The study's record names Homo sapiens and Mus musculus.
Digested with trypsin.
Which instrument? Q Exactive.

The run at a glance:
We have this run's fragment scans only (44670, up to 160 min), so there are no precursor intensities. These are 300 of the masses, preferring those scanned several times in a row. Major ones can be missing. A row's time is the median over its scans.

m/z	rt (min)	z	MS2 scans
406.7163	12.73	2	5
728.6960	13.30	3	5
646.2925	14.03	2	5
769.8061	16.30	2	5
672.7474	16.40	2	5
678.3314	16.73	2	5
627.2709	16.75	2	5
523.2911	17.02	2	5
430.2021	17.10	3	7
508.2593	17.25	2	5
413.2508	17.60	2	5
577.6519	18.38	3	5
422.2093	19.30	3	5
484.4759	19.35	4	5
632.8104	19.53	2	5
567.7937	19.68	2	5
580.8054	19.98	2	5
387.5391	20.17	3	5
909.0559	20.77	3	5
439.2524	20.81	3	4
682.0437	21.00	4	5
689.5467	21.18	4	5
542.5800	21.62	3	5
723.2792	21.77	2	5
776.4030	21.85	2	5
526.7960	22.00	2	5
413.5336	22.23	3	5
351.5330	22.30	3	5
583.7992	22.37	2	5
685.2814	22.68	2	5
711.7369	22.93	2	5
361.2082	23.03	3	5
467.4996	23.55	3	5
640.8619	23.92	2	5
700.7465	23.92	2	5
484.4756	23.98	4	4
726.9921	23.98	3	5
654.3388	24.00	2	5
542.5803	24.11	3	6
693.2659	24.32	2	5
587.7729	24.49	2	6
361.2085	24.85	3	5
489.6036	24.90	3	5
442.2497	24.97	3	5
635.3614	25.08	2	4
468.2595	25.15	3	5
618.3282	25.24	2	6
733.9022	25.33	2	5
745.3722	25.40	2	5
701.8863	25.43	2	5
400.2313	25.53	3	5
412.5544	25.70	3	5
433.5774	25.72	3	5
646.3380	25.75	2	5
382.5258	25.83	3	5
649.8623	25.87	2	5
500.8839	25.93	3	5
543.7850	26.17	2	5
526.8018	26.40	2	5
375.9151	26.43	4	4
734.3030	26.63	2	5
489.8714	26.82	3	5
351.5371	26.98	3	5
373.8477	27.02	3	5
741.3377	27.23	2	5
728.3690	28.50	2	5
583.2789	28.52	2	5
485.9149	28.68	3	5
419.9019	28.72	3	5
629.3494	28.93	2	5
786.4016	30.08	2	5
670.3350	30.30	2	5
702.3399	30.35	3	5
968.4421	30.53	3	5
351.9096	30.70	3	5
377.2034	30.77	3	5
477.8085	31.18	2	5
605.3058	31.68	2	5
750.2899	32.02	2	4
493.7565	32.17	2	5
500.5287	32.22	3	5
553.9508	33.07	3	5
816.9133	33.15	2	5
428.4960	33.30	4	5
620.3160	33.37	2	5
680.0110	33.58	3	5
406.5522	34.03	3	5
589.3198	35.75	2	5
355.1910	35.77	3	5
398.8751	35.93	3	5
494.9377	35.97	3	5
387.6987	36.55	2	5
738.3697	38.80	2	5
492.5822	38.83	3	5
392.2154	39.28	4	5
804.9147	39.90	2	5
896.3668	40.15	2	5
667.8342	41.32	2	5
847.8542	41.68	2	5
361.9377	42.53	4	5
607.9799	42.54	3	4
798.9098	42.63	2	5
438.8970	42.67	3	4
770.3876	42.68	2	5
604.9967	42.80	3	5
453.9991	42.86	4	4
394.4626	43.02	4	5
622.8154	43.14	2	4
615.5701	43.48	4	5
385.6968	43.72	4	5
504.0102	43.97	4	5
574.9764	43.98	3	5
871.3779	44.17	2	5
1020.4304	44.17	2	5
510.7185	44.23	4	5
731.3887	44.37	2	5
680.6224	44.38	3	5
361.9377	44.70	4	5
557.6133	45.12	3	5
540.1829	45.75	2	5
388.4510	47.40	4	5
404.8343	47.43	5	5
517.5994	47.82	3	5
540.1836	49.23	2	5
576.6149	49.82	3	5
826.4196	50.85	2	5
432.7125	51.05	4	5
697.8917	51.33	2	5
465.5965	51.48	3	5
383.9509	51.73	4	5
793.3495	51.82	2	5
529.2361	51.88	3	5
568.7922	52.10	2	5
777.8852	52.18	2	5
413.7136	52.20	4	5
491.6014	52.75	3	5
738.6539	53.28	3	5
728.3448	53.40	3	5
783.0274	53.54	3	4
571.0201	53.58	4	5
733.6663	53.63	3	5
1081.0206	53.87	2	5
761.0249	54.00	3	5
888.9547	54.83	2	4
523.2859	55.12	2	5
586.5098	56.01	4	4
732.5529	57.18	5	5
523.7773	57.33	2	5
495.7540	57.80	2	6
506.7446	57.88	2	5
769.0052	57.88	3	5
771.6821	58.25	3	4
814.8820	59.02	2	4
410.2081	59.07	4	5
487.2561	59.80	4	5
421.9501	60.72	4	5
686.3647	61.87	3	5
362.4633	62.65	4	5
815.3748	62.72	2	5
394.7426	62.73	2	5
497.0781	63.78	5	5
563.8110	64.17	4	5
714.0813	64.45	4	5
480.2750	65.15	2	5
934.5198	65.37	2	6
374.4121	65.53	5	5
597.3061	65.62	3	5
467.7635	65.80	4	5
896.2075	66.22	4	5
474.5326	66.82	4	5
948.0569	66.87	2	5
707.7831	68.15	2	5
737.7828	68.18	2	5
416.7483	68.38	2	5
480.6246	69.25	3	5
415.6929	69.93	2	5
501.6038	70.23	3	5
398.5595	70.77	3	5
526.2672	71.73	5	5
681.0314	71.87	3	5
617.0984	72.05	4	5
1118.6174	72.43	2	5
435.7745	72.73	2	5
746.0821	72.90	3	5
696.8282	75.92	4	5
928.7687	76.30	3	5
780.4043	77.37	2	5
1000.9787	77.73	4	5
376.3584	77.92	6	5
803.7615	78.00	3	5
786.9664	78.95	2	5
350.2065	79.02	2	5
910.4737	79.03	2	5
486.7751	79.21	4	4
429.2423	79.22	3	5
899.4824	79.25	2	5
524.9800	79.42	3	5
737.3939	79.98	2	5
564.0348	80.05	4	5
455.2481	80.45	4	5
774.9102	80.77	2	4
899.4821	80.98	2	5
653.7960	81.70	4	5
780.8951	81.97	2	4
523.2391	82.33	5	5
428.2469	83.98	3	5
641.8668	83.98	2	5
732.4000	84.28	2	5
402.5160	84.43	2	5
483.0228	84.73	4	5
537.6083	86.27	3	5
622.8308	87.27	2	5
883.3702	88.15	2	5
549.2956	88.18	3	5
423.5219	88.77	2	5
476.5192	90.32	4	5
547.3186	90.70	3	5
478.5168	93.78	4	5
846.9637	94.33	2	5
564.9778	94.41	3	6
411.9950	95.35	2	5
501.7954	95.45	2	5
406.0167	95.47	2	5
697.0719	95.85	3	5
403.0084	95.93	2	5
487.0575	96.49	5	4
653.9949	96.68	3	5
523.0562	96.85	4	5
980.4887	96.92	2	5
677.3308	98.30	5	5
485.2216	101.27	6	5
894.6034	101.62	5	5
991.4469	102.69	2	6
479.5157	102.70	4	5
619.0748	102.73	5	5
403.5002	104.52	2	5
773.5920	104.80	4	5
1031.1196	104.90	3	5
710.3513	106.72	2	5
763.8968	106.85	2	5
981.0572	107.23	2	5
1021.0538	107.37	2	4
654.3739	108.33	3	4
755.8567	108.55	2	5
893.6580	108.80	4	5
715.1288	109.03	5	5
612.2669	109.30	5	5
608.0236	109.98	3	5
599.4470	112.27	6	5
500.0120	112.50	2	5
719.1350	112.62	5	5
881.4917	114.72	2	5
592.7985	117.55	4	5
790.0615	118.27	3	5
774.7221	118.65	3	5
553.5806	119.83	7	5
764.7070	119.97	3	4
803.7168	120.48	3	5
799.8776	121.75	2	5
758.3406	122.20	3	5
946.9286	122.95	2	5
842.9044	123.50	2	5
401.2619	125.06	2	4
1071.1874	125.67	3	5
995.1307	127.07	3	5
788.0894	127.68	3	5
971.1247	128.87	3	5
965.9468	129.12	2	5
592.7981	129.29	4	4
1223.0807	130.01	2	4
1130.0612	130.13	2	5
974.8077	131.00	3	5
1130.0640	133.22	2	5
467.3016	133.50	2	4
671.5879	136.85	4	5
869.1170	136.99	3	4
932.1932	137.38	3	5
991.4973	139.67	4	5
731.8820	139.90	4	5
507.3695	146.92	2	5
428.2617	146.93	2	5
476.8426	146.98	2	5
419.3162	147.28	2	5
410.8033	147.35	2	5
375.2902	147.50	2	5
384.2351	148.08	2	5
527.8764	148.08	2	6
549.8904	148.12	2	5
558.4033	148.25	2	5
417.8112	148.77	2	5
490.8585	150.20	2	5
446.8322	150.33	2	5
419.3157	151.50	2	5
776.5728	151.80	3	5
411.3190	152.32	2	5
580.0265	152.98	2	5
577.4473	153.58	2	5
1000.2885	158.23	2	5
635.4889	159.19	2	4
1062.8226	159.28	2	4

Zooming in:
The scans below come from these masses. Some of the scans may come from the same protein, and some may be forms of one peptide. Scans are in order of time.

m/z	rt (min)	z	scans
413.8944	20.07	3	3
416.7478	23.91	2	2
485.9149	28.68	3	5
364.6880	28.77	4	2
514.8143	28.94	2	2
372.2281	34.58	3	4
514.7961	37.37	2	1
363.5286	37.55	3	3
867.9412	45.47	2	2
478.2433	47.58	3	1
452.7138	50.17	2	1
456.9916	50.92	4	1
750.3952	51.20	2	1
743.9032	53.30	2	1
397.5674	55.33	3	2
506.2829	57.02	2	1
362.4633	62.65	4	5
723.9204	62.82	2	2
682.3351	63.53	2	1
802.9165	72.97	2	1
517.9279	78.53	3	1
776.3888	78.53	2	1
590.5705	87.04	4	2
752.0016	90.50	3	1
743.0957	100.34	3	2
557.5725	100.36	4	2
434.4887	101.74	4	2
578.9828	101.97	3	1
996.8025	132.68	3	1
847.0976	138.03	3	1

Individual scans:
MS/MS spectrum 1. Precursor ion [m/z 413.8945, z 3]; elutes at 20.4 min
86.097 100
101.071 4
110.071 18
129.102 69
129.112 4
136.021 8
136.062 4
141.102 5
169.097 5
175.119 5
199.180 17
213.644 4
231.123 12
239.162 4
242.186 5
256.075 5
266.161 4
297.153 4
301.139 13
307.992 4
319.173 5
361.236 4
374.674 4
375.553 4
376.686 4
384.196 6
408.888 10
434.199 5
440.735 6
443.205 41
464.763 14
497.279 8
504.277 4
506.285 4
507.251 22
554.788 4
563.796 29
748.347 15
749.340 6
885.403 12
Interpreted peaks:
m/z 86.097: immonium L/I
m/z 443.205: y8++
m/z 563.796: y10++
m/z 507.251: y9++
m/z 110.071: immonium H
m/z 199.180: a2
m/z 748.347: y7
m/z 885.403: y8
m/z 434.199: y8-H2O++
m/z 242.186: internal LK
m/z 266.161: internal KH
m/z 554.788: y10-H2O++
m/z 374.674: y7++
Proposed sequence: ILKHGAKDKDD 90%
From: Myosin regulatory light polypeptide 9 (MYL9, P24844) (or a close relative)

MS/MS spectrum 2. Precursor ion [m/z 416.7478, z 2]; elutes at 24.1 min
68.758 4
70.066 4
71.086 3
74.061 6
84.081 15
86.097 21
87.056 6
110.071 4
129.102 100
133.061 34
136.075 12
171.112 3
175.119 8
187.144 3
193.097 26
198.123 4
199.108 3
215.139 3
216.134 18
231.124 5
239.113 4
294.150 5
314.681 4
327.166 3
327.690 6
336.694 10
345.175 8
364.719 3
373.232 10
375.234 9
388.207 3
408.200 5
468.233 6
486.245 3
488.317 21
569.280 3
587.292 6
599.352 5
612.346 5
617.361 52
Interpreted peaks:
m/z 617.361: y5
m/z 86.097: immonium L/I
m/z 488.317: y4
m/z 216.134: b2
m/z 84.081: immonium K-NH3
m/z 373.232: y6++
m/z 375.234: y3
m/z 175.119: y1
m/z 345.175: b3
m/z 74.061: immonium T
m/z 599.352: y5-H2O
m/z 198.123: b2-H2O
m/z 199.108: b2-NH3
m/z 364.719: y6-NH3++
m/z 327.166: b3-H2O
Proposed sequence: SKEITVR 99%
From: Probable ATP-dependent RNA helicase DDX5 (DDX5, P17844)

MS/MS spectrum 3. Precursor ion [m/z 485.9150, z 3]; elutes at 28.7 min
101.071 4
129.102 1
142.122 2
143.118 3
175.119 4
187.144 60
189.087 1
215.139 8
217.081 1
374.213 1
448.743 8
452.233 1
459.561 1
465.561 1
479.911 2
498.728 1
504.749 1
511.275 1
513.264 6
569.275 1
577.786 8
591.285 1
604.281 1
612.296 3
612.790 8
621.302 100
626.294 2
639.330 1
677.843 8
Interpreted peaks:
m/z 621.302: y10++
m/z 187.144: a2
m/z 677.843: y11++
m/z 448.743: y7++
m/z 215.139: b2
m/z 612.790: y10-NH3++
m/z 577.786: y9++
m/z 513.264: y8++
m/z 101.071: immonium Q
m/z 175.119: y1
m/z 612.296: y10-H2O++
m/z 479.911: prec-H2O+++
m/z 639.330: y5
m/z 217.081: internal SE
m/z 511.275: y4
m/z 504.749: y8-NH3++
m/z 374.213: y3
m/z 189.087: internal SE-CO
m/z 452.233: y11+++
m/z 569.275: y9-NH3++
Proposed sequence: TLSEETRQHQAR 99%
From: ATPase family AAA domain-containing protein 3A (ATAD3A, Q9NVI7) (or a close relative)

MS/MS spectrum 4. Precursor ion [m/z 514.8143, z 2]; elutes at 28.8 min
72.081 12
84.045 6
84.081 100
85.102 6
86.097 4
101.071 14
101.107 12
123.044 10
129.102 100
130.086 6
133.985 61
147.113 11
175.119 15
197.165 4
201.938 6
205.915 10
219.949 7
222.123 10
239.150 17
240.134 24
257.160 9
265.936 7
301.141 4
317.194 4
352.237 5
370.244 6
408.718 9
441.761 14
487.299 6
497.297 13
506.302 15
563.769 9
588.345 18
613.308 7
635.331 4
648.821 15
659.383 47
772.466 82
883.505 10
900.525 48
Interpreted peaks:
m/z 84.081: immonium K-NH3
m/z 772.466: y7
m/z 900.525: y8
m/z 659.383: y6
m/z 240.134: b2-NH3
m/z 588.345: y5
m/z 239.150: b2-H2O
m/z 506.302: prec-NH3++
m/z 175.119: y1
m/z 441.761: y8-H2O++
m/z 101.071: immonium Q
m/z 101.107: a1
m/z 883.505: y8-NH3
m/z 257.160: b2
m/z 370.244: b3
m/z 487.299: y4
m/z 84.045: immonium Q-NH3
m/z 352.237: b3-H2O
m/z 86.097: immonium L/I
m/z 317.194: y3
Proposed sequence: KQLATK(ac)AAR 99%
From: Histone H3.3 (H3-3A, P84243) (or a close relative)

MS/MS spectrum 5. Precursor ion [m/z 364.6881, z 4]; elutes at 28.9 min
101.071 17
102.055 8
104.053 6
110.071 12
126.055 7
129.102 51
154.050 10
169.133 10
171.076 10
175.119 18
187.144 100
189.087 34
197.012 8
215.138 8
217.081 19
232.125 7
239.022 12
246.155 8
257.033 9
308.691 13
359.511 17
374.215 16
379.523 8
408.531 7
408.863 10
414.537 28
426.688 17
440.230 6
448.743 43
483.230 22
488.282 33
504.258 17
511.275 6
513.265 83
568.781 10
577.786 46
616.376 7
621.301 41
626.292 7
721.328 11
Same neutral mass as scan 3, in a different charge state and at about the same time. Recurring here: that scan's b2, y1, y3, y4, y7++, y8++, y9++ and y10++.
Interpreted peaks:
m/z 187.144: a2
m/z 513.265: y8++
m/z 577.786: y9++
m/z 448.743: y7++
m/z 621.301: y10++
m/z 189.087: internal SE-CO
m/z 414.537: y10+++
m/z 217.081: internal SE
m/z 175.119: y1
m/z 101.071: immonium Q
m/z 504.258: y8-H2O++
m/z 374.215: y3
m/z 110.071: immonium H
m/z 568.781: y9-H2O++
m/z 246.155: y2
m/z 102.055: immonium E
m/z 215.138: b2
m/z 440.230: y7-NH3++
m/z 511.275: y4
Proposed sequence: TLSEETRQHQAR 99%
From: ATPase family AAA domain-containing protein 3A (ATAD3A, Q9NVI7) (or a close relative)

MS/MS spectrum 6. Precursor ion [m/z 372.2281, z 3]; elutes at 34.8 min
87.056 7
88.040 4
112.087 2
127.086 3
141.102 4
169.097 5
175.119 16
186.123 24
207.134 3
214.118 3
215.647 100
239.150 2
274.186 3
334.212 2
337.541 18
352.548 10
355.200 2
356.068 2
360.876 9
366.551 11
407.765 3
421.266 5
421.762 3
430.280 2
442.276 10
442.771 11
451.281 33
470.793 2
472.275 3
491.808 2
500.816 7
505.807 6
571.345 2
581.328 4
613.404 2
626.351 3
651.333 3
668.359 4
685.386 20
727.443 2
Interpreted peaks:
m/z 215.647: y3++
m/z 451.281: y7++
m/z 186.123: a2
m/z 685.386: b6
m/z 175.119: y1
m/z 366.551: prec-NH3+++
m/z 442.771: y7-NH3++
m/z 442.276: y7-H2O++
m/z 87.056: a1
m/z 500.816: y8++
m/z 88.040: immonium D
m/z 668.359: b6-NH3
m/z 214.118: b2
m/z 207.134: y3-NH3++
m/z 472.275: internal SVK(me3)D
m/z 407.765: y6++
m/z 334.212: y8+++
m/z 112.087: immonium R-NH3
m/z 491.808: y8-H2O++
Proposed sequence: NVSVK(me3)DVRR 85%
From: Elongation factor 1-alpha 1 (EEF1A1, P68104) (or a close relative)

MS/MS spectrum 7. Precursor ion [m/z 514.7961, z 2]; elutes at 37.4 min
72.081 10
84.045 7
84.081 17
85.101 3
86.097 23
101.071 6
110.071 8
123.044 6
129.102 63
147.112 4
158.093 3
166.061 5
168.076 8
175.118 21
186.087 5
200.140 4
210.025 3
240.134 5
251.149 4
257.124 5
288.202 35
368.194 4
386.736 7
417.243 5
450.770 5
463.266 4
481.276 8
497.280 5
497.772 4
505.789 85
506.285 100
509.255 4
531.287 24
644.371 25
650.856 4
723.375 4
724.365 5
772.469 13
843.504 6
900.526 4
Interpreted peaks:
m/z 506.285: prec-NH3++
m/z 505.789: prec-H2O++
m/z 288.202: y2
m/z 644.371: y5
m/z 531.287: y4
m/z 86.097: immonium L/I
m/z 175.118: y1
m/z 84.081: immonium K-NH3
m/z 772.469: y6
m/z 481.276: b5-NH3
m/z 168.076: b2-H2O
m/z 84.045: immonium E-H2O
m/z 386.736: y6++
m/z 843.504: y7
m/z 101.071: a1
m/z 257.124: b3
m/z 724.365: b7-NH3
m/z 417.243: y3
m/z 186.087: b2
m/z 450.770: y8++
m/z 723.375: b7-H2O
m/z 900.526: y8
m/z 200.140: internal AK
m/z 368.194: b4-NH3
m/z 158.093: a2
Proposed sequence: QGAKINEIR 99%
From: Poly(rC)-binding protein 2 (PCBP2, Q15366)

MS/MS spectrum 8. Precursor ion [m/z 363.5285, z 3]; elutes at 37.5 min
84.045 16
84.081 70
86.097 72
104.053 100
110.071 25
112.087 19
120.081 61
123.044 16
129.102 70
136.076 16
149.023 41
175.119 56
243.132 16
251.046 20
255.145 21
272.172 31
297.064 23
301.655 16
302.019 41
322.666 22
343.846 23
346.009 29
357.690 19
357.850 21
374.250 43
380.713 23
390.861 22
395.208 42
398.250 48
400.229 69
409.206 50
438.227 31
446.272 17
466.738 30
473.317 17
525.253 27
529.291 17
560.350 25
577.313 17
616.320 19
Interpreted peaks:
m/z 400.229: y4
m/z 120.081: immonium F
m/z 175.119: y1
m/z 409.206: b8++
m/z 438.227: y8++
m/z 272.172: y2
m/z 525.253: b5-NH3
m/z 380.713: y7++
m/z 357.850: prec-NH3+++
m/z 255.145: y2-NH3
m/z 112.087: immonium R-NH3
m/z 243.132: b4++
Proposed sequence: GRDRGFGAPR 99%
From: Probable ATP-dependent RNA helicase DDX5 (DDX5, P17844)

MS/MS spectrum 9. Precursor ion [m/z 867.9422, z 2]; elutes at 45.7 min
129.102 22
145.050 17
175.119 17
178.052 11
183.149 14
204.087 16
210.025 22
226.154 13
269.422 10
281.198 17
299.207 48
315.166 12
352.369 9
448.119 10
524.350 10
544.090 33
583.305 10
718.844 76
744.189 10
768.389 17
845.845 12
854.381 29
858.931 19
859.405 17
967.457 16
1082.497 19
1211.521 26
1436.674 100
Interpreted peaks:
m/z 1436.674: y15
m/z 718.844: y15++
m/z 299.207: b3
m/z 854.381: y10
m/z 1211.521: y13
m/z 858.931: prec-H2O++
m/z 1082.497: y12
m/z 768.389: y16++
m/z 175.119: y1
m/z 281.198: b3-H2O
m/z 967.457: y11
m/z 226.154: internal PK
m/z 524.350: b5
m/z 583.305: internal PKEDI
Proposed sequence: KAVPKEDIYSGGGGGGSR 90%
From: Heterogeneous nuclear ribonucleoprotein A0 (HNRNPA0, Q13151)

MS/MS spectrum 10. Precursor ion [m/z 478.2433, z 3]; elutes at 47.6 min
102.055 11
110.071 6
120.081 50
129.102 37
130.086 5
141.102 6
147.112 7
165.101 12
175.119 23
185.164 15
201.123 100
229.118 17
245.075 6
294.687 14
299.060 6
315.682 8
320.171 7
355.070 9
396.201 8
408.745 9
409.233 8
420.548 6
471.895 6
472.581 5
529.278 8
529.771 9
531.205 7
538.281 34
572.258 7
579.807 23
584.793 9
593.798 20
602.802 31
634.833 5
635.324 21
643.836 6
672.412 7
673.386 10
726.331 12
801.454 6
Interpreted peaks:
m/z 201.123: a2
m/z 538.281: y9++
m/z 602.802: y10++
m/z 175.119: y1
m/z 593.798: y10-H2O++
m/z 229.118: b2
m/z 294.687: y4++
m/z 102.055: immonium E
m/z 408.745: y6++
m/z 529.771: y9-NH3++
m/z 529.278: y9-H2O++
Proposed sequence: DLEGSDIDTRRR 90%
From: Exportin-2 (CSE1L, P55060)

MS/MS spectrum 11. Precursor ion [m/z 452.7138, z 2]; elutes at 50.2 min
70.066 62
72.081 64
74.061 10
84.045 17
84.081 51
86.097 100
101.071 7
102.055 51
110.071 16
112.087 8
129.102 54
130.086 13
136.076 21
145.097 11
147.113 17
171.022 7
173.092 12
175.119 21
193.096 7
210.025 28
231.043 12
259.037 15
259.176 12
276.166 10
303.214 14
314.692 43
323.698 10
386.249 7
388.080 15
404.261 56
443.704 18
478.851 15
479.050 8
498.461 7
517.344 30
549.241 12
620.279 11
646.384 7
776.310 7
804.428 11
Interpreted peaks:
m/z 86.097: immonium L/I
m/z 404.261: y3
m/z 129.102: y1-H2O
m/z 84.081: immonium K-NH3
m/z 102.055: immonium E
m/z 314.692: y5-H2O++
m/z 517.344: y4
m/z 443.704: prec-H2O++
m/z 147.113: y1
m/z 84.045: immonium E-H2O
m/z 259.037: b2
m/z 388.080: b3
m/z 303.214: y2
m/z 130.086: y1-NH3
m/z 259.176: y4++
m/z 231.043: a2
m/z 323.698: y5++
m/z 74.061: immonium T
m/z 112.087: immonium R-NH3
m/z 386.249: y3-H2O
m/z 646.384: y5
Proposed sequence: C(pyrocam)DELTRK 75%
From: Probable ATP-dependent RNA helicase DDX5 (DDX5, P17844), if the peptide is right

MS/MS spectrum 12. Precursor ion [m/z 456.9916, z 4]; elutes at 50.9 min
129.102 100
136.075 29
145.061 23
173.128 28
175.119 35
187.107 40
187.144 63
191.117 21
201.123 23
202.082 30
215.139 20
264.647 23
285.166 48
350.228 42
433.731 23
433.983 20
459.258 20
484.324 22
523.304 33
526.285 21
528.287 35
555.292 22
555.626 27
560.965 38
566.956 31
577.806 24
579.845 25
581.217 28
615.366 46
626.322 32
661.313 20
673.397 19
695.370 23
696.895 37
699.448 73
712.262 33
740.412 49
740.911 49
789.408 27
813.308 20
Interpreted peaks:
m/z 740.911: y12++ iso1
m/z 740.412: y12++
m/z 615.366: y10++
m/z 560.965: y14+++
m/z 696.895: y11++
m/z 175.119: y1
m/z 523.304: y8++
m/z 136.075: immonium Y
m/z 789.408: y6
m/z 579.845: y9++
m/z 145.061: b2
m/z 661.313: y5
m/z 459.258: y7++
Proposed sequence: GSSNSYAIKKKDELER 99%
From: Small ribosomal subunit protein uS7 (RPS5, P46782)

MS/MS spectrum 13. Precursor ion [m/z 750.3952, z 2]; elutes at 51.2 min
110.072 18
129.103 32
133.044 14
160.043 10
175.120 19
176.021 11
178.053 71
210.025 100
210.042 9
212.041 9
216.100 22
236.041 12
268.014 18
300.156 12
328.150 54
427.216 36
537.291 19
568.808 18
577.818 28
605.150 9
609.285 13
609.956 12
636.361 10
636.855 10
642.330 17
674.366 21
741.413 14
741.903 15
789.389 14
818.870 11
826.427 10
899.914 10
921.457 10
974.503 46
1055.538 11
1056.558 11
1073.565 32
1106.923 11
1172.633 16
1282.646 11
Interpreted peaks:
m/z 328.150: b3
m/z 974.503: y9
m/z 427.216: b4
m/z 1073.565: y10
m/z 577.818: y11-H2O++
m/z 674.366: y6
m/z 175.120: y1
m/z 537.291: y10++
m/z 1172.633: y11
m/z 789.389: y7
m/z 300.156: a3
m/z 1056.558: y10-NH3
m/z 636.361: y12++
m/z 826.427: b8
Proposed sequence: (ac)-ADVVVGKDKGGEQR 99%
From: Chromatin accessibility complex protein 1 (CHRAC1, Q9NRG0)

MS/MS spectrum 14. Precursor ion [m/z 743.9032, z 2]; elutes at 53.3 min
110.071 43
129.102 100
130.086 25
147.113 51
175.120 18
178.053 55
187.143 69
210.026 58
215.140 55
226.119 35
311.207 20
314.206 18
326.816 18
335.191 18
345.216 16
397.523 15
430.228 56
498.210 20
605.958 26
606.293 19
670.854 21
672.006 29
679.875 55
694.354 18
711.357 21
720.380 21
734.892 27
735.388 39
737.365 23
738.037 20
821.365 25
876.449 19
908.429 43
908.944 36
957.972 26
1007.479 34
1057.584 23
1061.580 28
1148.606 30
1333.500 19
Interpreted peaks:
m/z 129.102: y1-H2O
m/z 430.228: y4
m/z 679.875: y13++
m/z 147.113: y1
m/z 735.388: prec-NH3++
m/z 226.119: b3
m/z 1148.606: y11
m/z 1061.580: y10
m/z 734.892: prec-H2O++
m/z 130.086: y1-NH3
m/z 1057.584: b11
m/z 670.854: b14++
m/z 876.449: y8
Proposed sequence: AGPLSGKKFGNPGEK 99%
From: Probable ATP-dependent RNA helicase DDX5 (DDX5, P17844)

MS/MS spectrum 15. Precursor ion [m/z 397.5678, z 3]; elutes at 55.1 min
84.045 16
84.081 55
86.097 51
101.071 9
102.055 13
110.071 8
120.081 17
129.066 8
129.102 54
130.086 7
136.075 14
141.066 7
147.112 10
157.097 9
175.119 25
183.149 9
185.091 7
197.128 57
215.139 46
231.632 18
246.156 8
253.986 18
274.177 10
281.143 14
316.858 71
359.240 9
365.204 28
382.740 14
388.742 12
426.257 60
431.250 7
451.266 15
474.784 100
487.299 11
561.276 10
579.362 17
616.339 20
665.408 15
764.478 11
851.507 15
Interpreted peaks:
m/z 474.784: y8++
m/z 316.858: y8+++
m/z 426.257: y7++
m/z 84.081: immonium K-NH3
m/z 86.097: immonium L/I
m/z 215.139: a2
m/z 175.119: y1
m/z 579.362: y4
m/z 84.045: immonium E-H2O
m/z 851.507: y7
m/z 451.266: y3
m/z 136.075: immonium Y
m/z 382.740: y6++
m/z 102.055: a1
m/z 764.478: y6
m/z 157.097: internal PS-CO
m/z 185.091: internal PS
Proposed sequence: ELPSGKKYLR 99%
From: Peroxiredoxin-6 (PRDX6, P30041)

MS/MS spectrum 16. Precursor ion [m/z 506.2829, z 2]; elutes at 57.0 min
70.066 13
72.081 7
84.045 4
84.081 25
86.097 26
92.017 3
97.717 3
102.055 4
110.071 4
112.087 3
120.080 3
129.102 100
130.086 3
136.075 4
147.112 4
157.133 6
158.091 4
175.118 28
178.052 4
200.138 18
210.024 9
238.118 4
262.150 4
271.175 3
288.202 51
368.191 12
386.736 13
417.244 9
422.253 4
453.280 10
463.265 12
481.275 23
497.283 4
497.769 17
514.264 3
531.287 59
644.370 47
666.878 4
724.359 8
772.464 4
Relative to scan 7, this peptide measures about 17.03 Da lighter. Shared peaks include scan 7's y1, y2, y3, y4, y5, y6 and y6++.
Interpreted peaks:
m/z 531.287: y4
m/z 288.202: y2
m/z 644.370: y5
m/z 175.118: y1
m/z 86.097: immonium L/I
m/z 84.081: immonium K-NH3
m/z 481.275: b5
m/z 200.138: internal AK
m/z 497.769: prec-NH3++
m/z 386.736: y6++
m/z 368.191: b4
m/z 463.265: b5-H2O
m/z 453.280: a5
m/z 417.244: y3
m/z 724.359: b7
m/z 422.253: y7++
m/z 84.045: a1
m/z 772.464: y6
m/z 158.091: y1-NH3
m/z 102.055: immonium E
m/z 514.264: y4-NH3
m/z 271.175: y2-NH3
m/z 112.087: immonium R-NH3
Proposed sequence: (pyro)-QGAKINEIR 99%
From: Poly(rC)-binding protein 2 (PCBP2, Q15366)

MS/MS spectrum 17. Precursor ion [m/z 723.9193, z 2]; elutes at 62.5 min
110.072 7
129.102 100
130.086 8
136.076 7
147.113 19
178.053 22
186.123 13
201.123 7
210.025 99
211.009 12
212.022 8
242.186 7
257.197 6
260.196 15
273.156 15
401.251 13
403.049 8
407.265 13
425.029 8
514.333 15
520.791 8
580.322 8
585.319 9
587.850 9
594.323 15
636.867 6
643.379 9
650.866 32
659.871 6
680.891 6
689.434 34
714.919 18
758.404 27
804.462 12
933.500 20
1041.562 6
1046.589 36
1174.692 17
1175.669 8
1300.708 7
Interpreted peaks:
m/z 129.102: y1-H2O
m/z 1046.589: y9
m/z 689.434: y6
m/z 650.866: b12++
m/z 758.404: b7
m/z 933.500: y8
m/z 147.113: y1
m/z 714.919: prec-H2O++
m/z 1174.692: y10
m/z 273.156: b3
m/z 514.333: b5
m/z 260.196: y2
m/z 594.323: b11++
m/z 186.123: internal GK
m/z 401.251: b4
m/z 407.265: y3
m/z 804.462: y7
m/z 643.379: b6
m/z 587.850: y10++
m/z 585.319: b11-H2O++
m/z 520.791: b10++
m/z 130.086: y1-NH3
m/z 242.186: y2-H2O
m/z 257.197: internal KK
Proposed sequence: SGKKLEDGPKFLK 99%
From: Elongation factor 1-alpha 1 (EEF1A1, P68104) (or a close relative)

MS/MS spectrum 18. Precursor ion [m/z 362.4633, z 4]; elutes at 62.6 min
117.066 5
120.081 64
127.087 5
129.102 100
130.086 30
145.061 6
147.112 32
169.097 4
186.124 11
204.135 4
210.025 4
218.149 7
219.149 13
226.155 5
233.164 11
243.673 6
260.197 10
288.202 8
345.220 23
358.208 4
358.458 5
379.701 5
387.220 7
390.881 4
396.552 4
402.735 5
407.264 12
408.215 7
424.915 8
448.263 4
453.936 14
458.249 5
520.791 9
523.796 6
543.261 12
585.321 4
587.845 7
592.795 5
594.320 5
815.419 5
The same neutral mass as scan 17, in a different charge state and at about the same time. Shared peaks include that scan's b10++, b11++, y1, y2, y3 and y10++.
Interpreted peaks:
m/z 129.102: y1-H2O
m/z 120.081: immonium F
m/z 147.112: y1
m/z 130.086: y1-NH3
m/z 345.220: y6++
m/z 453.936: y12+++
m/z 407.264: y3
m/z 186.124: internal GK
m/z 260.197: y2
m/z 520.791: b10++
m/z 587.845: y10++
m/z 408.215: b8++
m/z 145.061: b2
m/z 523.796: y9++
m/z 379.701: b7++
m/z 358.458: prec-NH3++++ iso1
m/z 815.419: b8
m/z 226.155: internal PK
m/z 458.249: y8-H2O++
m/z 594.320: b11++
m/z 402.735: y7++
m/z 117.066: a2
m/z 204.135: y3++
m/z 585.321: b11-H2O++
m/z 358.208: prec-NH3++++
m/z 396.552: b11+++
Proposed sequence: SGKKLEDGPKFLK 99%
From: Elongation factor 1-alpha 1 (EEF1A1, P68104) (or a close relative)

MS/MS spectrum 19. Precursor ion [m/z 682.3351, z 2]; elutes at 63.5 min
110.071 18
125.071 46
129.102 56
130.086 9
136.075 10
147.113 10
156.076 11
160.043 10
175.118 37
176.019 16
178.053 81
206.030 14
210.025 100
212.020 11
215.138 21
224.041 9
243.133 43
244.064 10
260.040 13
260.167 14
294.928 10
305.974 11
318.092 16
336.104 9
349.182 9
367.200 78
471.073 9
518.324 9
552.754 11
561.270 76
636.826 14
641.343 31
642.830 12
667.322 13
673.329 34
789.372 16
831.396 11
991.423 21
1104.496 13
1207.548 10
Interpreted peaks:
m/z 367.200: y6++
m/z 561.270: y9++
m/z 243.133: b2
m/z 175.118: y1
m/z 673.329: prec-H2O++
m/z 215.138: a2
m/z 991.423: y8-NH3
m/z 1104.496: y9-NH3
m/z 552.754: y9-NH3++
m/z 831.396: y7-NH3
m/z 349.182: y3
Proposed sequence: LELC(cam)DERVSSR 90%
From: Cytochrome b-c1 complex subunit 6, mitochondrial (UQCRH, P07919)

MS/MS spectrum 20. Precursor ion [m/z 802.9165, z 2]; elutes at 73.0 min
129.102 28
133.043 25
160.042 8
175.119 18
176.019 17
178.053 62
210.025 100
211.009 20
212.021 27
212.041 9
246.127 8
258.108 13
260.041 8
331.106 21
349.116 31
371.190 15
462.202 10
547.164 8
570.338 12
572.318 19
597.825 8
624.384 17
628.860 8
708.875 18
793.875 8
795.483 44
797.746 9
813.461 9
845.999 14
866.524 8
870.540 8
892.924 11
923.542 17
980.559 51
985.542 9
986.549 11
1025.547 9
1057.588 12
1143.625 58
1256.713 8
Interpreted peaks:
m/z 1143.625: y11
m/z 980.559: y10
m/z 795.483: y7
m/z 349.116: b3
m/z 133.043: immonium C(cam)
m/z 331.106: b3-H2O
m/z 572.318: y11++
m/z 708.875: y13++
m/z 175.119: y1
m/z 923.542: y9
m/z 570.338: y5
m/z 462.202: b4
m/z 628.860: y12++
m/z 866.524: y8
m/z 1256.713: y12
Proposed sequence: STC(cam)IYGGAPKGPQIR 99%
From: Probable ATP-dependent RNA helicase DDX5 (DDX5, P17844) (or a close relative)

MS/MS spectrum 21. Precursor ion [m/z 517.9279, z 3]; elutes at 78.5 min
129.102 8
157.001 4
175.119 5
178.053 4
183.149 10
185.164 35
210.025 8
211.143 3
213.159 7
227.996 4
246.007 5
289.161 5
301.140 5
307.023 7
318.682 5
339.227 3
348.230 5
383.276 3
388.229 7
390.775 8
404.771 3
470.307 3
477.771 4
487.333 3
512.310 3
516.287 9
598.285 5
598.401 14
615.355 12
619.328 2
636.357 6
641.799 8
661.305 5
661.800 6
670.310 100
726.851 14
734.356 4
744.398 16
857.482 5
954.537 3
Interpreted peaks:
m/z 670.310: y12++
m/z 185.164: a2
m/z 726.851: y13++
m/z 641.799: y11++
m/z 213.159: b2
m/z 661.800: y12-NH3++
m/z 636.357: y5
m/z 598.285: y10++
m/z 175.119: y1
m/z 318.682: y5++
m/z 661.305: y12-H2O++
m/z 734.356: y6-NH3
m/z 619.328: y5-NH3
Proposed sequence: VIGSGC(cam)NLDSARFR 90%
From: L-lactate dehydrogenase B chain (LDHB, P07195) (or a close relative)
Likely co-fragmented peptide: RILSKPIEVQVGGR (3+), giving y3 289.161, b3 383.276, y4 388.229, b4 470.307, y5 516.287, b5 598.401, y6 615.355, y7 744.398, y8 857.482, y9 954.537

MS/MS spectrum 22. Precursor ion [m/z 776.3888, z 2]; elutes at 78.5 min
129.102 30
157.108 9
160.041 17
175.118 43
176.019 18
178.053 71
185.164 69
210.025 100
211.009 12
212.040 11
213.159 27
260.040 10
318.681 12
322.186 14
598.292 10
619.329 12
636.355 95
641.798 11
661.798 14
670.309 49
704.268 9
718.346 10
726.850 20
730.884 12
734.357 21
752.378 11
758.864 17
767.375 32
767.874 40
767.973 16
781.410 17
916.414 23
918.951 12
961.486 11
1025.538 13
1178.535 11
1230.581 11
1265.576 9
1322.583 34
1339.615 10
The same neutral mass as scan 21, in a different charge state and at about the same time. Recurring here: that scan's b2, y1, y5, y11++, y12++ and y13++.
Interpreted peaks:
m/z 636.355: y5
m/z 185.164: a2
m/z 670.309: y12++
m/z 175.118: y1
m/z 767.874: prec-NH3++
m/z 1322.583: y12-NH3
m/z 767.375: prec-H2O++
m/z 213.159: b2
m/z 916.414: b9
m/z 734.357: y6-NH3
m/z 726.850: y13++
m/z 322.186: y2
m/z 661.798: y12-NH3++
m/z 619.329: y5-NH3
m/z 1178.535: y10-NH3
m/z 641.798: y11++
m/z 961.486: y8-NH3
m/z 1230.581: b12
m/z 1339.615: y12
m/z 157.108: y1-H2O
m/z 1265.576: y11-NH3
Proposed sequence: VIGSGC(cam)NLDSARFR 99%
From: L-lactate dehydrogenase B chain (LDHB, P07195) (or a close relative)

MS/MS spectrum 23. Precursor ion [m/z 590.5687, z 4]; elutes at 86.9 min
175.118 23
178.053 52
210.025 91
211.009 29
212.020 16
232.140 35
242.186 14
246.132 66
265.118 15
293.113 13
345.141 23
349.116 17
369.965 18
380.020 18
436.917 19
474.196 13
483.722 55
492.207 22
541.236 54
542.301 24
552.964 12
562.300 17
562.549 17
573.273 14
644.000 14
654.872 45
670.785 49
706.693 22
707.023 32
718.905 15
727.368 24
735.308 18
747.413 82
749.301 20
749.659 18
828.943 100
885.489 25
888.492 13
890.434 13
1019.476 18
Interpreted peaks:
m/z 828.943: y15++
m/z 747.413: y14++
m/z 654.872: y11++
m/z 707.023: y19+++ iso1
m/z 885.489: y16++
m/z 542.301: y9++
m/z 175.118: y1
m/z 706.693: y19+++
m/z 436.917: y11+++
m/z 562.300: y20++++
m/z 562.549: y20++++ iso1
m/z 349.116: internal STC(cam)
m/z 718.905: y13++
m/z 242.186: b2
m/z 573.273: b5-NH3
m/z 644.000: y17+++
m/z 552.964: y15+++
Proposed sequence: LKSTC(cam)IYGGAPKGPQIRDLER 90%
From: Probable ATP-dependent RNA helicase DDX5 (DDX5, P17844) (or a close relative)

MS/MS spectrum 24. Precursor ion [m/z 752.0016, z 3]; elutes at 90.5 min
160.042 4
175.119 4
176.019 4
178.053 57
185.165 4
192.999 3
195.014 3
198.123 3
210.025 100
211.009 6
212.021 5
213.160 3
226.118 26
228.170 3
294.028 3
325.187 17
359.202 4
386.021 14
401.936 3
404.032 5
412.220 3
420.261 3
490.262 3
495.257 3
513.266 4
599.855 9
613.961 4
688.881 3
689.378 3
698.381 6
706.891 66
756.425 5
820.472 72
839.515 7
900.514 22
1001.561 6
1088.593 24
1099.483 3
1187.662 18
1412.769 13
Interpreted peaks: no assignments
Proposed sequence: no reliable match

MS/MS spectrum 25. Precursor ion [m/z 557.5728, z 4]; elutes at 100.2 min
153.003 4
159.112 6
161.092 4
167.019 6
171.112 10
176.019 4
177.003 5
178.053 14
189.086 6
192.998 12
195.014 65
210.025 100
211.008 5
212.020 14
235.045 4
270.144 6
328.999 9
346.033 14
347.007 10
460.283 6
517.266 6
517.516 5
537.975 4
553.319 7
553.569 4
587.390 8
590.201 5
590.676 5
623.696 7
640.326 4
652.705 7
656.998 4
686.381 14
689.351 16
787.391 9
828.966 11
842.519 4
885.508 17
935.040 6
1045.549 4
Interpreted peaks:
m/z 885.508: y15++
m/z 828.966: y14++
m/z 171.112: b2
m/z 587.390: y5
m/z 652.705: y17+++
m/z 553.319: prec-NH3++++
m/z 623.696: y16+++
m/z 935.040: y16++
m/z 590.676: y15+++
m/z 553.569: prec-NH3++++ iso1
m/z 1045.549: y9
Proposed sequence: GLTSVINQKLKDDEVAQLKK 90%
From: L-lactate dehydrogenase B chain (LDHB, P07195)

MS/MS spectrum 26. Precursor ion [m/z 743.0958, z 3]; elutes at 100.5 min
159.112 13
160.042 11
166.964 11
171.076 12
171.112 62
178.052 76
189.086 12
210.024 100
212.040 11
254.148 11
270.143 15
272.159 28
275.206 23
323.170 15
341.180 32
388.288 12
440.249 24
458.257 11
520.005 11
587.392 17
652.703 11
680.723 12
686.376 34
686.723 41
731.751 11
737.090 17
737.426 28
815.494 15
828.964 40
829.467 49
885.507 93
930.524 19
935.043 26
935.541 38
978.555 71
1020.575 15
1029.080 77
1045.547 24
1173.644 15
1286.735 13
Same neutral mass as scan 25, at another charge and at about the same time. Shared peaks include that scan's b2, y9, y14++, y15++, y16++ and y17+++.
Interpreted peaks:
m/z 885.507: y15++
m/z 1029.080: y18++
m/z 978.555: y17++
m/z 171.112: b2
m/z 829.467: y14++ iso1
m/z 828.964: y14++
m/z 935.541: y16++ iso1
m/z 341.180: b4-H2O
m/z 737.426: prec-H2O+++ iso1
m/z 272.159: b3
m/z 935.043: y16++
m/z 440.249: b5-H2O
m/z 1045.547: y9
m/z 275.206: y2
m/z 930.524: y8
m/z 737.090: prec-H2O+++
m/z 815.494: y7
m/z 1020.575: y18-NH3++
m/z 1173.644: y10
m/z 1286.735: y11
m/z 171.076: internal TS-H2O
m/z 388.288: y3
m/z 189.086: internal TS
m/z 652.703: y17+++
m/z 458.257: b5
m/z 254.148: b3-H2O
Proposed sequence: GLTSVINQKLKDDEVAQLKK 99%
From: L-lactate dehydrogenase B chain (LDHB, P07195)

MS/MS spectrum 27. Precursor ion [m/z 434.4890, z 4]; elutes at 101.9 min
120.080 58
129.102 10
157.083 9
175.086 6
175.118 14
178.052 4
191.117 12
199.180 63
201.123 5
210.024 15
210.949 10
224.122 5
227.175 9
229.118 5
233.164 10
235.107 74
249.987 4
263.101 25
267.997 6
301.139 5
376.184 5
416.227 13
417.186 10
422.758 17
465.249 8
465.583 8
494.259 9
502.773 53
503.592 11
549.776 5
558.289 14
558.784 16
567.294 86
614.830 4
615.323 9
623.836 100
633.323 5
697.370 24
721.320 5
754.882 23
Interpreted peaks:
m/z 623.836: y10++
m/z 567.294: y9++
m/z 235.107: internal DF-CO
m/z 199.180: a2
m/z 120.080: immonium F
m/z 502.773: y8++
m/z 263.101: internal DF
m/z 697.370: y11++
m/z 754.882: y12++
m/z 422.758: y7++
m/z 558.784: y9-NH3++
m/z 175.118: y1
m/z 558.289: y9-H2O++
m/z 416.227: y10+++
m/z 503.592: y12+++
m/z 227.175: b2
m/z 615.323: y10-NH3++
m/z 494.259: y8-NH3++
m/z 465.583: y11+++ iso1
m/z 465.249: y11+++
m/z 376.184: internal IDF
m/z 229.118: internal ID
m/z 201.123: internal ID-CO
m/z 614.830: y10-H2O++
Proposed sequence: LIDFLEC(cam)GKTNLRR 99%
From: Probable ATP-dependent RNA helicase DDX5 (DDX5, P17844)

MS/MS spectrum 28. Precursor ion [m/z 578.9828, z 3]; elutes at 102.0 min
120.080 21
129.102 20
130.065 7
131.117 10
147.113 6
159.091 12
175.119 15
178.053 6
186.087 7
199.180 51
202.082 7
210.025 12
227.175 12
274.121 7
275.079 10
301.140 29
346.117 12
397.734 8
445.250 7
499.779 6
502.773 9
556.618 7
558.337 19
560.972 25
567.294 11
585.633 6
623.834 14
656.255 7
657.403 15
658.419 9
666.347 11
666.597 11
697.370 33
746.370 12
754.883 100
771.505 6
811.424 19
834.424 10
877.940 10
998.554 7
The same neutral mass as scan 27, at another charge and at about the same time. Recurring here: scan 27's b2, y1, y8++, y9++, y10++, y11++ and y12++.
Interpreted peaks:
m/z 754.883: y12++
m/z 199.180: a2
m/z 697.370: y11++
m/z 120.080: immonium F
m/z 811.424: y13++
m/z 175.119: y1
m/z 623.834: y10++
m/z 746.370: y12-NH3++
m/z 227.175: b2
m/z 567.294: y9++
m/z 502.773: y8++
Proposed sequence: LIDFLEC(cam)GKTNLRR 99%
From: Probable ATP-dependent RNA helicase DDX5 (DDX5, P17844)
Likely co-fragmented peptide: IC(cam)NAVSPDKDVDGFHVINVGR (4+), giving b2 274.121, y4 445.250, y5 558.337, y6 657.403, y9 998.554

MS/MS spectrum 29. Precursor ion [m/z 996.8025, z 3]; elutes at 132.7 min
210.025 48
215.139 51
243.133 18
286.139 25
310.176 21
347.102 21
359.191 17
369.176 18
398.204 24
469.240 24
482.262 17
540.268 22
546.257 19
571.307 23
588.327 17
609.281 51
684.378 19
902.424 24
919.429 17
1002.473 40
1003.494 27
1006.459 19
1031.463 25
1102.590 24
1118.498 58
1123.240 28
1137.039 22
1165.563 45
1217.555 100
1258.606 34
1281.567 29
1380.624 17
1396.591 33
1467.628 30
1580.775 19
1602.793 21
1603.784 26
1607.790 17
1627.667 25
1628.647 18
Interpreted peaks:
m/z 1217.555: y10
m/z 609.281: y10++
m/z 1003.494: b9
m/z 286.139: b3
m/z 1102.590: b10
m/z 571.307: y4-NH3
m/z 1006.459: y8
m/z 919.429: y7
m/z 1380.624: y11
m/z 588.327: y4
m/z 1607.790: b14
Proposed sequence: GLDVEDVKFVINYDYPNSSEDYIHR picked at isotope +1 45%; or GLDVEDVKFVIN(deam)YDYPNSSEDYIHR 40%
Either deamidation, or the instrument picked a heavier isotope.
From: Probable ATP-dependent RNA helicase DDX5 (DDX5, P17844)
Likely co-fragmented peptide: ELSSFIQKGQELC(cam)ADYSENTFTEYK (3+), giving b2 243.133, y2 310.176, y4 540.268, y7 902.424, y8 1031.463, y9 1118.498, y10 1281.567, y11 1396.591, y12 1467.628, y13 1627.667

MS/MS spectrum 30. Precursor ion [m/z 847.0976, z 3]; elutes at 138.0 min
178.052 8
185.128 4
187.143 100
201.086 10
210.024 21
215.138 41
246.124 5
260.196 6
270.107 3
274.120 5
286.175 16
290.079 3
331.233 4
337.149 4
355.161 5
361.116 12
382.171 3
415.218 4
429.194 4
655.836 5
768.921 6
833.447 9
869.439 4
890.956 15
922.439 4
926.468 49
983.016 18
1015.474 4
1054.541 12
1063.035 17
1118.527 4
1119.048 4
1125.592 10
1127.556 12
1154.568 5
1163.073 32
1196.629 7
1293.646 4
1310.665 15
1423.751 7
Interpreted peaks:
m/z 187.143: a2
m/z 926.468: y9
m/z 215.138: b2
m/z 1163.073: y22++
m/z 983.016: y19++
m/z 1063.035: y20++
m/z 286.175: b3
m/z 1310.665: y13
m/z 890.956: y17++
m/z 361.116: internal AEC(cam)
m/z 1054.541: y10
m/z 1127.556: y21++
m/z 201.086: internal AE
m/z 1125.592: y11
m/z 833.447: y16++
m/z 1196.629: y12
m/z 1423.751: y14
m/z 768.921: y15++
m/z 260.196: y2
m/z 246.124: internal C(cam)L-CO
m/z 274.120: internal C(cam)L
m/z 1154.568: y22-NH3++
m/z 655.836: y13++
m/z 869.439: y8
m/z 331.233: y3
m/z 1119.048: y21-NH3++
m/z 429.194: internal LADE
m/z 1293.646: y13-NH3
m/z 415.218: b4
m/z 185.128: internal IA
m/z 290.079: internal EC(cam)
Proposed sequence: TIAEC(cam)LADELINAAKGSSNSYAIK 99%
From: Small ribosomal subunit protein uS7 (RPS5, P46782)

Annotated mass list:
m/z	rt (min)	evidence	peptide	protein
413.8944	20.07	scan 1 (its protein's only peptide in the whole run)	ILKHGAKDKDD	MYL9 (or a close relative) (rests on one peptide)
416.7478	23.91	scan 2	SKEITVR	DDX5
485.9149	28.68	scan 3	TLSEETRQHQAR	ATAD3A (or a close relative)
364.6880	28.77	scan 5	TLSEETRQHQAR	ATAD3A (or a close relative)
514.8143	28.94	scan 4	KQLATK(ac)AAR	H3-3A (or a close relative)
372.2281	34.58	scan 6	NVSVK(me3)DVRR	EEF1A1 (or a close relative)
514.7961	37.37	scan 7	QGAKINEIR	PCBP2
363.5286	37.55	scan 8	GRDRGFGAPR	DDX5
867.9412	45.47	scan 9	KAVPKEDIYSGGGGGGSR	HNRNPA0
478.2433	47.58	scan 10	DLEGSDIDTRRR	CSE1L
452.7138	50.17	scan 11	C(pyrocam)DELTRK (uncertain)	DDX5, if the peptide is right
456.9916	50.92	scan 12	GSSNSYAIKKKDELER	RPS5
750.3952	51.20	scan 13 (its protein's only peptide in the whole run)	(ac)-ADVVVGKDKGGEQR	CHRAC1 (rests on one peptide)
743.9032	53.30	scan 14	AGPLSGKKFGNPGEK	DDX5
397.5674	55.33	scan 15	ELPSGKKYLR	PRDX6
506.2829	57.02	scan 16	(pyro)-QGAKINEIR	PCBP2
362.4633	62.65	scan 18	SGKKLEDGPKFLK	EEF1A1 (or a close relative)
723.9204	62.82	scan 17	SGKKLEDGPKFLK	EEF1A1 (or a close relative)
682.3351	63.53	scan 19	LELC(cam)DERVSSR	UQCRH
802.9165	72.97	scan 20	STC(cam)IYGGAPKGPQIR	DDX5 (or a close relative)
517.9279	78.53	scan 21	VIGSGC(cam)NLDSARFR	LDHB (or a close relative)
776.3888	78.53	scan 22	VIGSGC(cam)NLDSARFR	LDHB (or a close relative)
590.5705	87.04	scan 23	LKSTC(cam)IYGGAPKGPQIRDLER	DDX5 (or a close relative)
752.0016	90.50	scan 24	no label	-
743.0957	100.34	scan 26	GLTSVINQKLKDDEVAQLKK	LDHB
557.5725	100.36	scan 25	GLTSVINQKLKDDEVAQLKK	LDHB
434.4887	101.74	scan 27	LIDFLEC(cam)GKTNLRR	DDX5
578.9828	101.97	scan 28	LIDFLEC(cam)GKTNLRR	DDX5
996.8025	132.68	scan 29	GLDVEDVKFVINYDYPNSSEDYIHR picked at isotope +1 (uncertain)	DDX5
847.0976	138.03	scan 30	TIAEC(cam)LADELINAAKGSSNSYAIK	RPS5

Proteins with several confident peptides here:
- Scans 2, 8, 14, 20, 23, 27, 28 and 29: 7 peptides of Probable ATP-dependent RNA helicase DDX5 (DDX5, P17844). These scans cover residues 11-20, 26-40, 79-85, 196-216, 228-241 and 404-428 of its 614 residues. 2 of the peptides could also come from a close relative. Scan 11 may belong here too.
- Scans 6, 17 and 18: 2 peptides of Elongation factor 1-alpha 1 (EEF1A1, P68104). These scans cover residues 314-322 and 383-395 of its 462 residues. Each could also come from a close relative.
- Scans 12 and 30: 2 peptides of Small ribosomal subunit protein uS7 (RPS5, P46782). These scans cover residues 168-198 of its 204 residues.
- Scans 21, 22, 25 and 26: 2 peptides of L-lactate dehydrogenase B chain (LDHB, P07195). These scans cover residues 159-172 and 300-319 of its 334 residues. 1 of the peptides could also come from a close relative.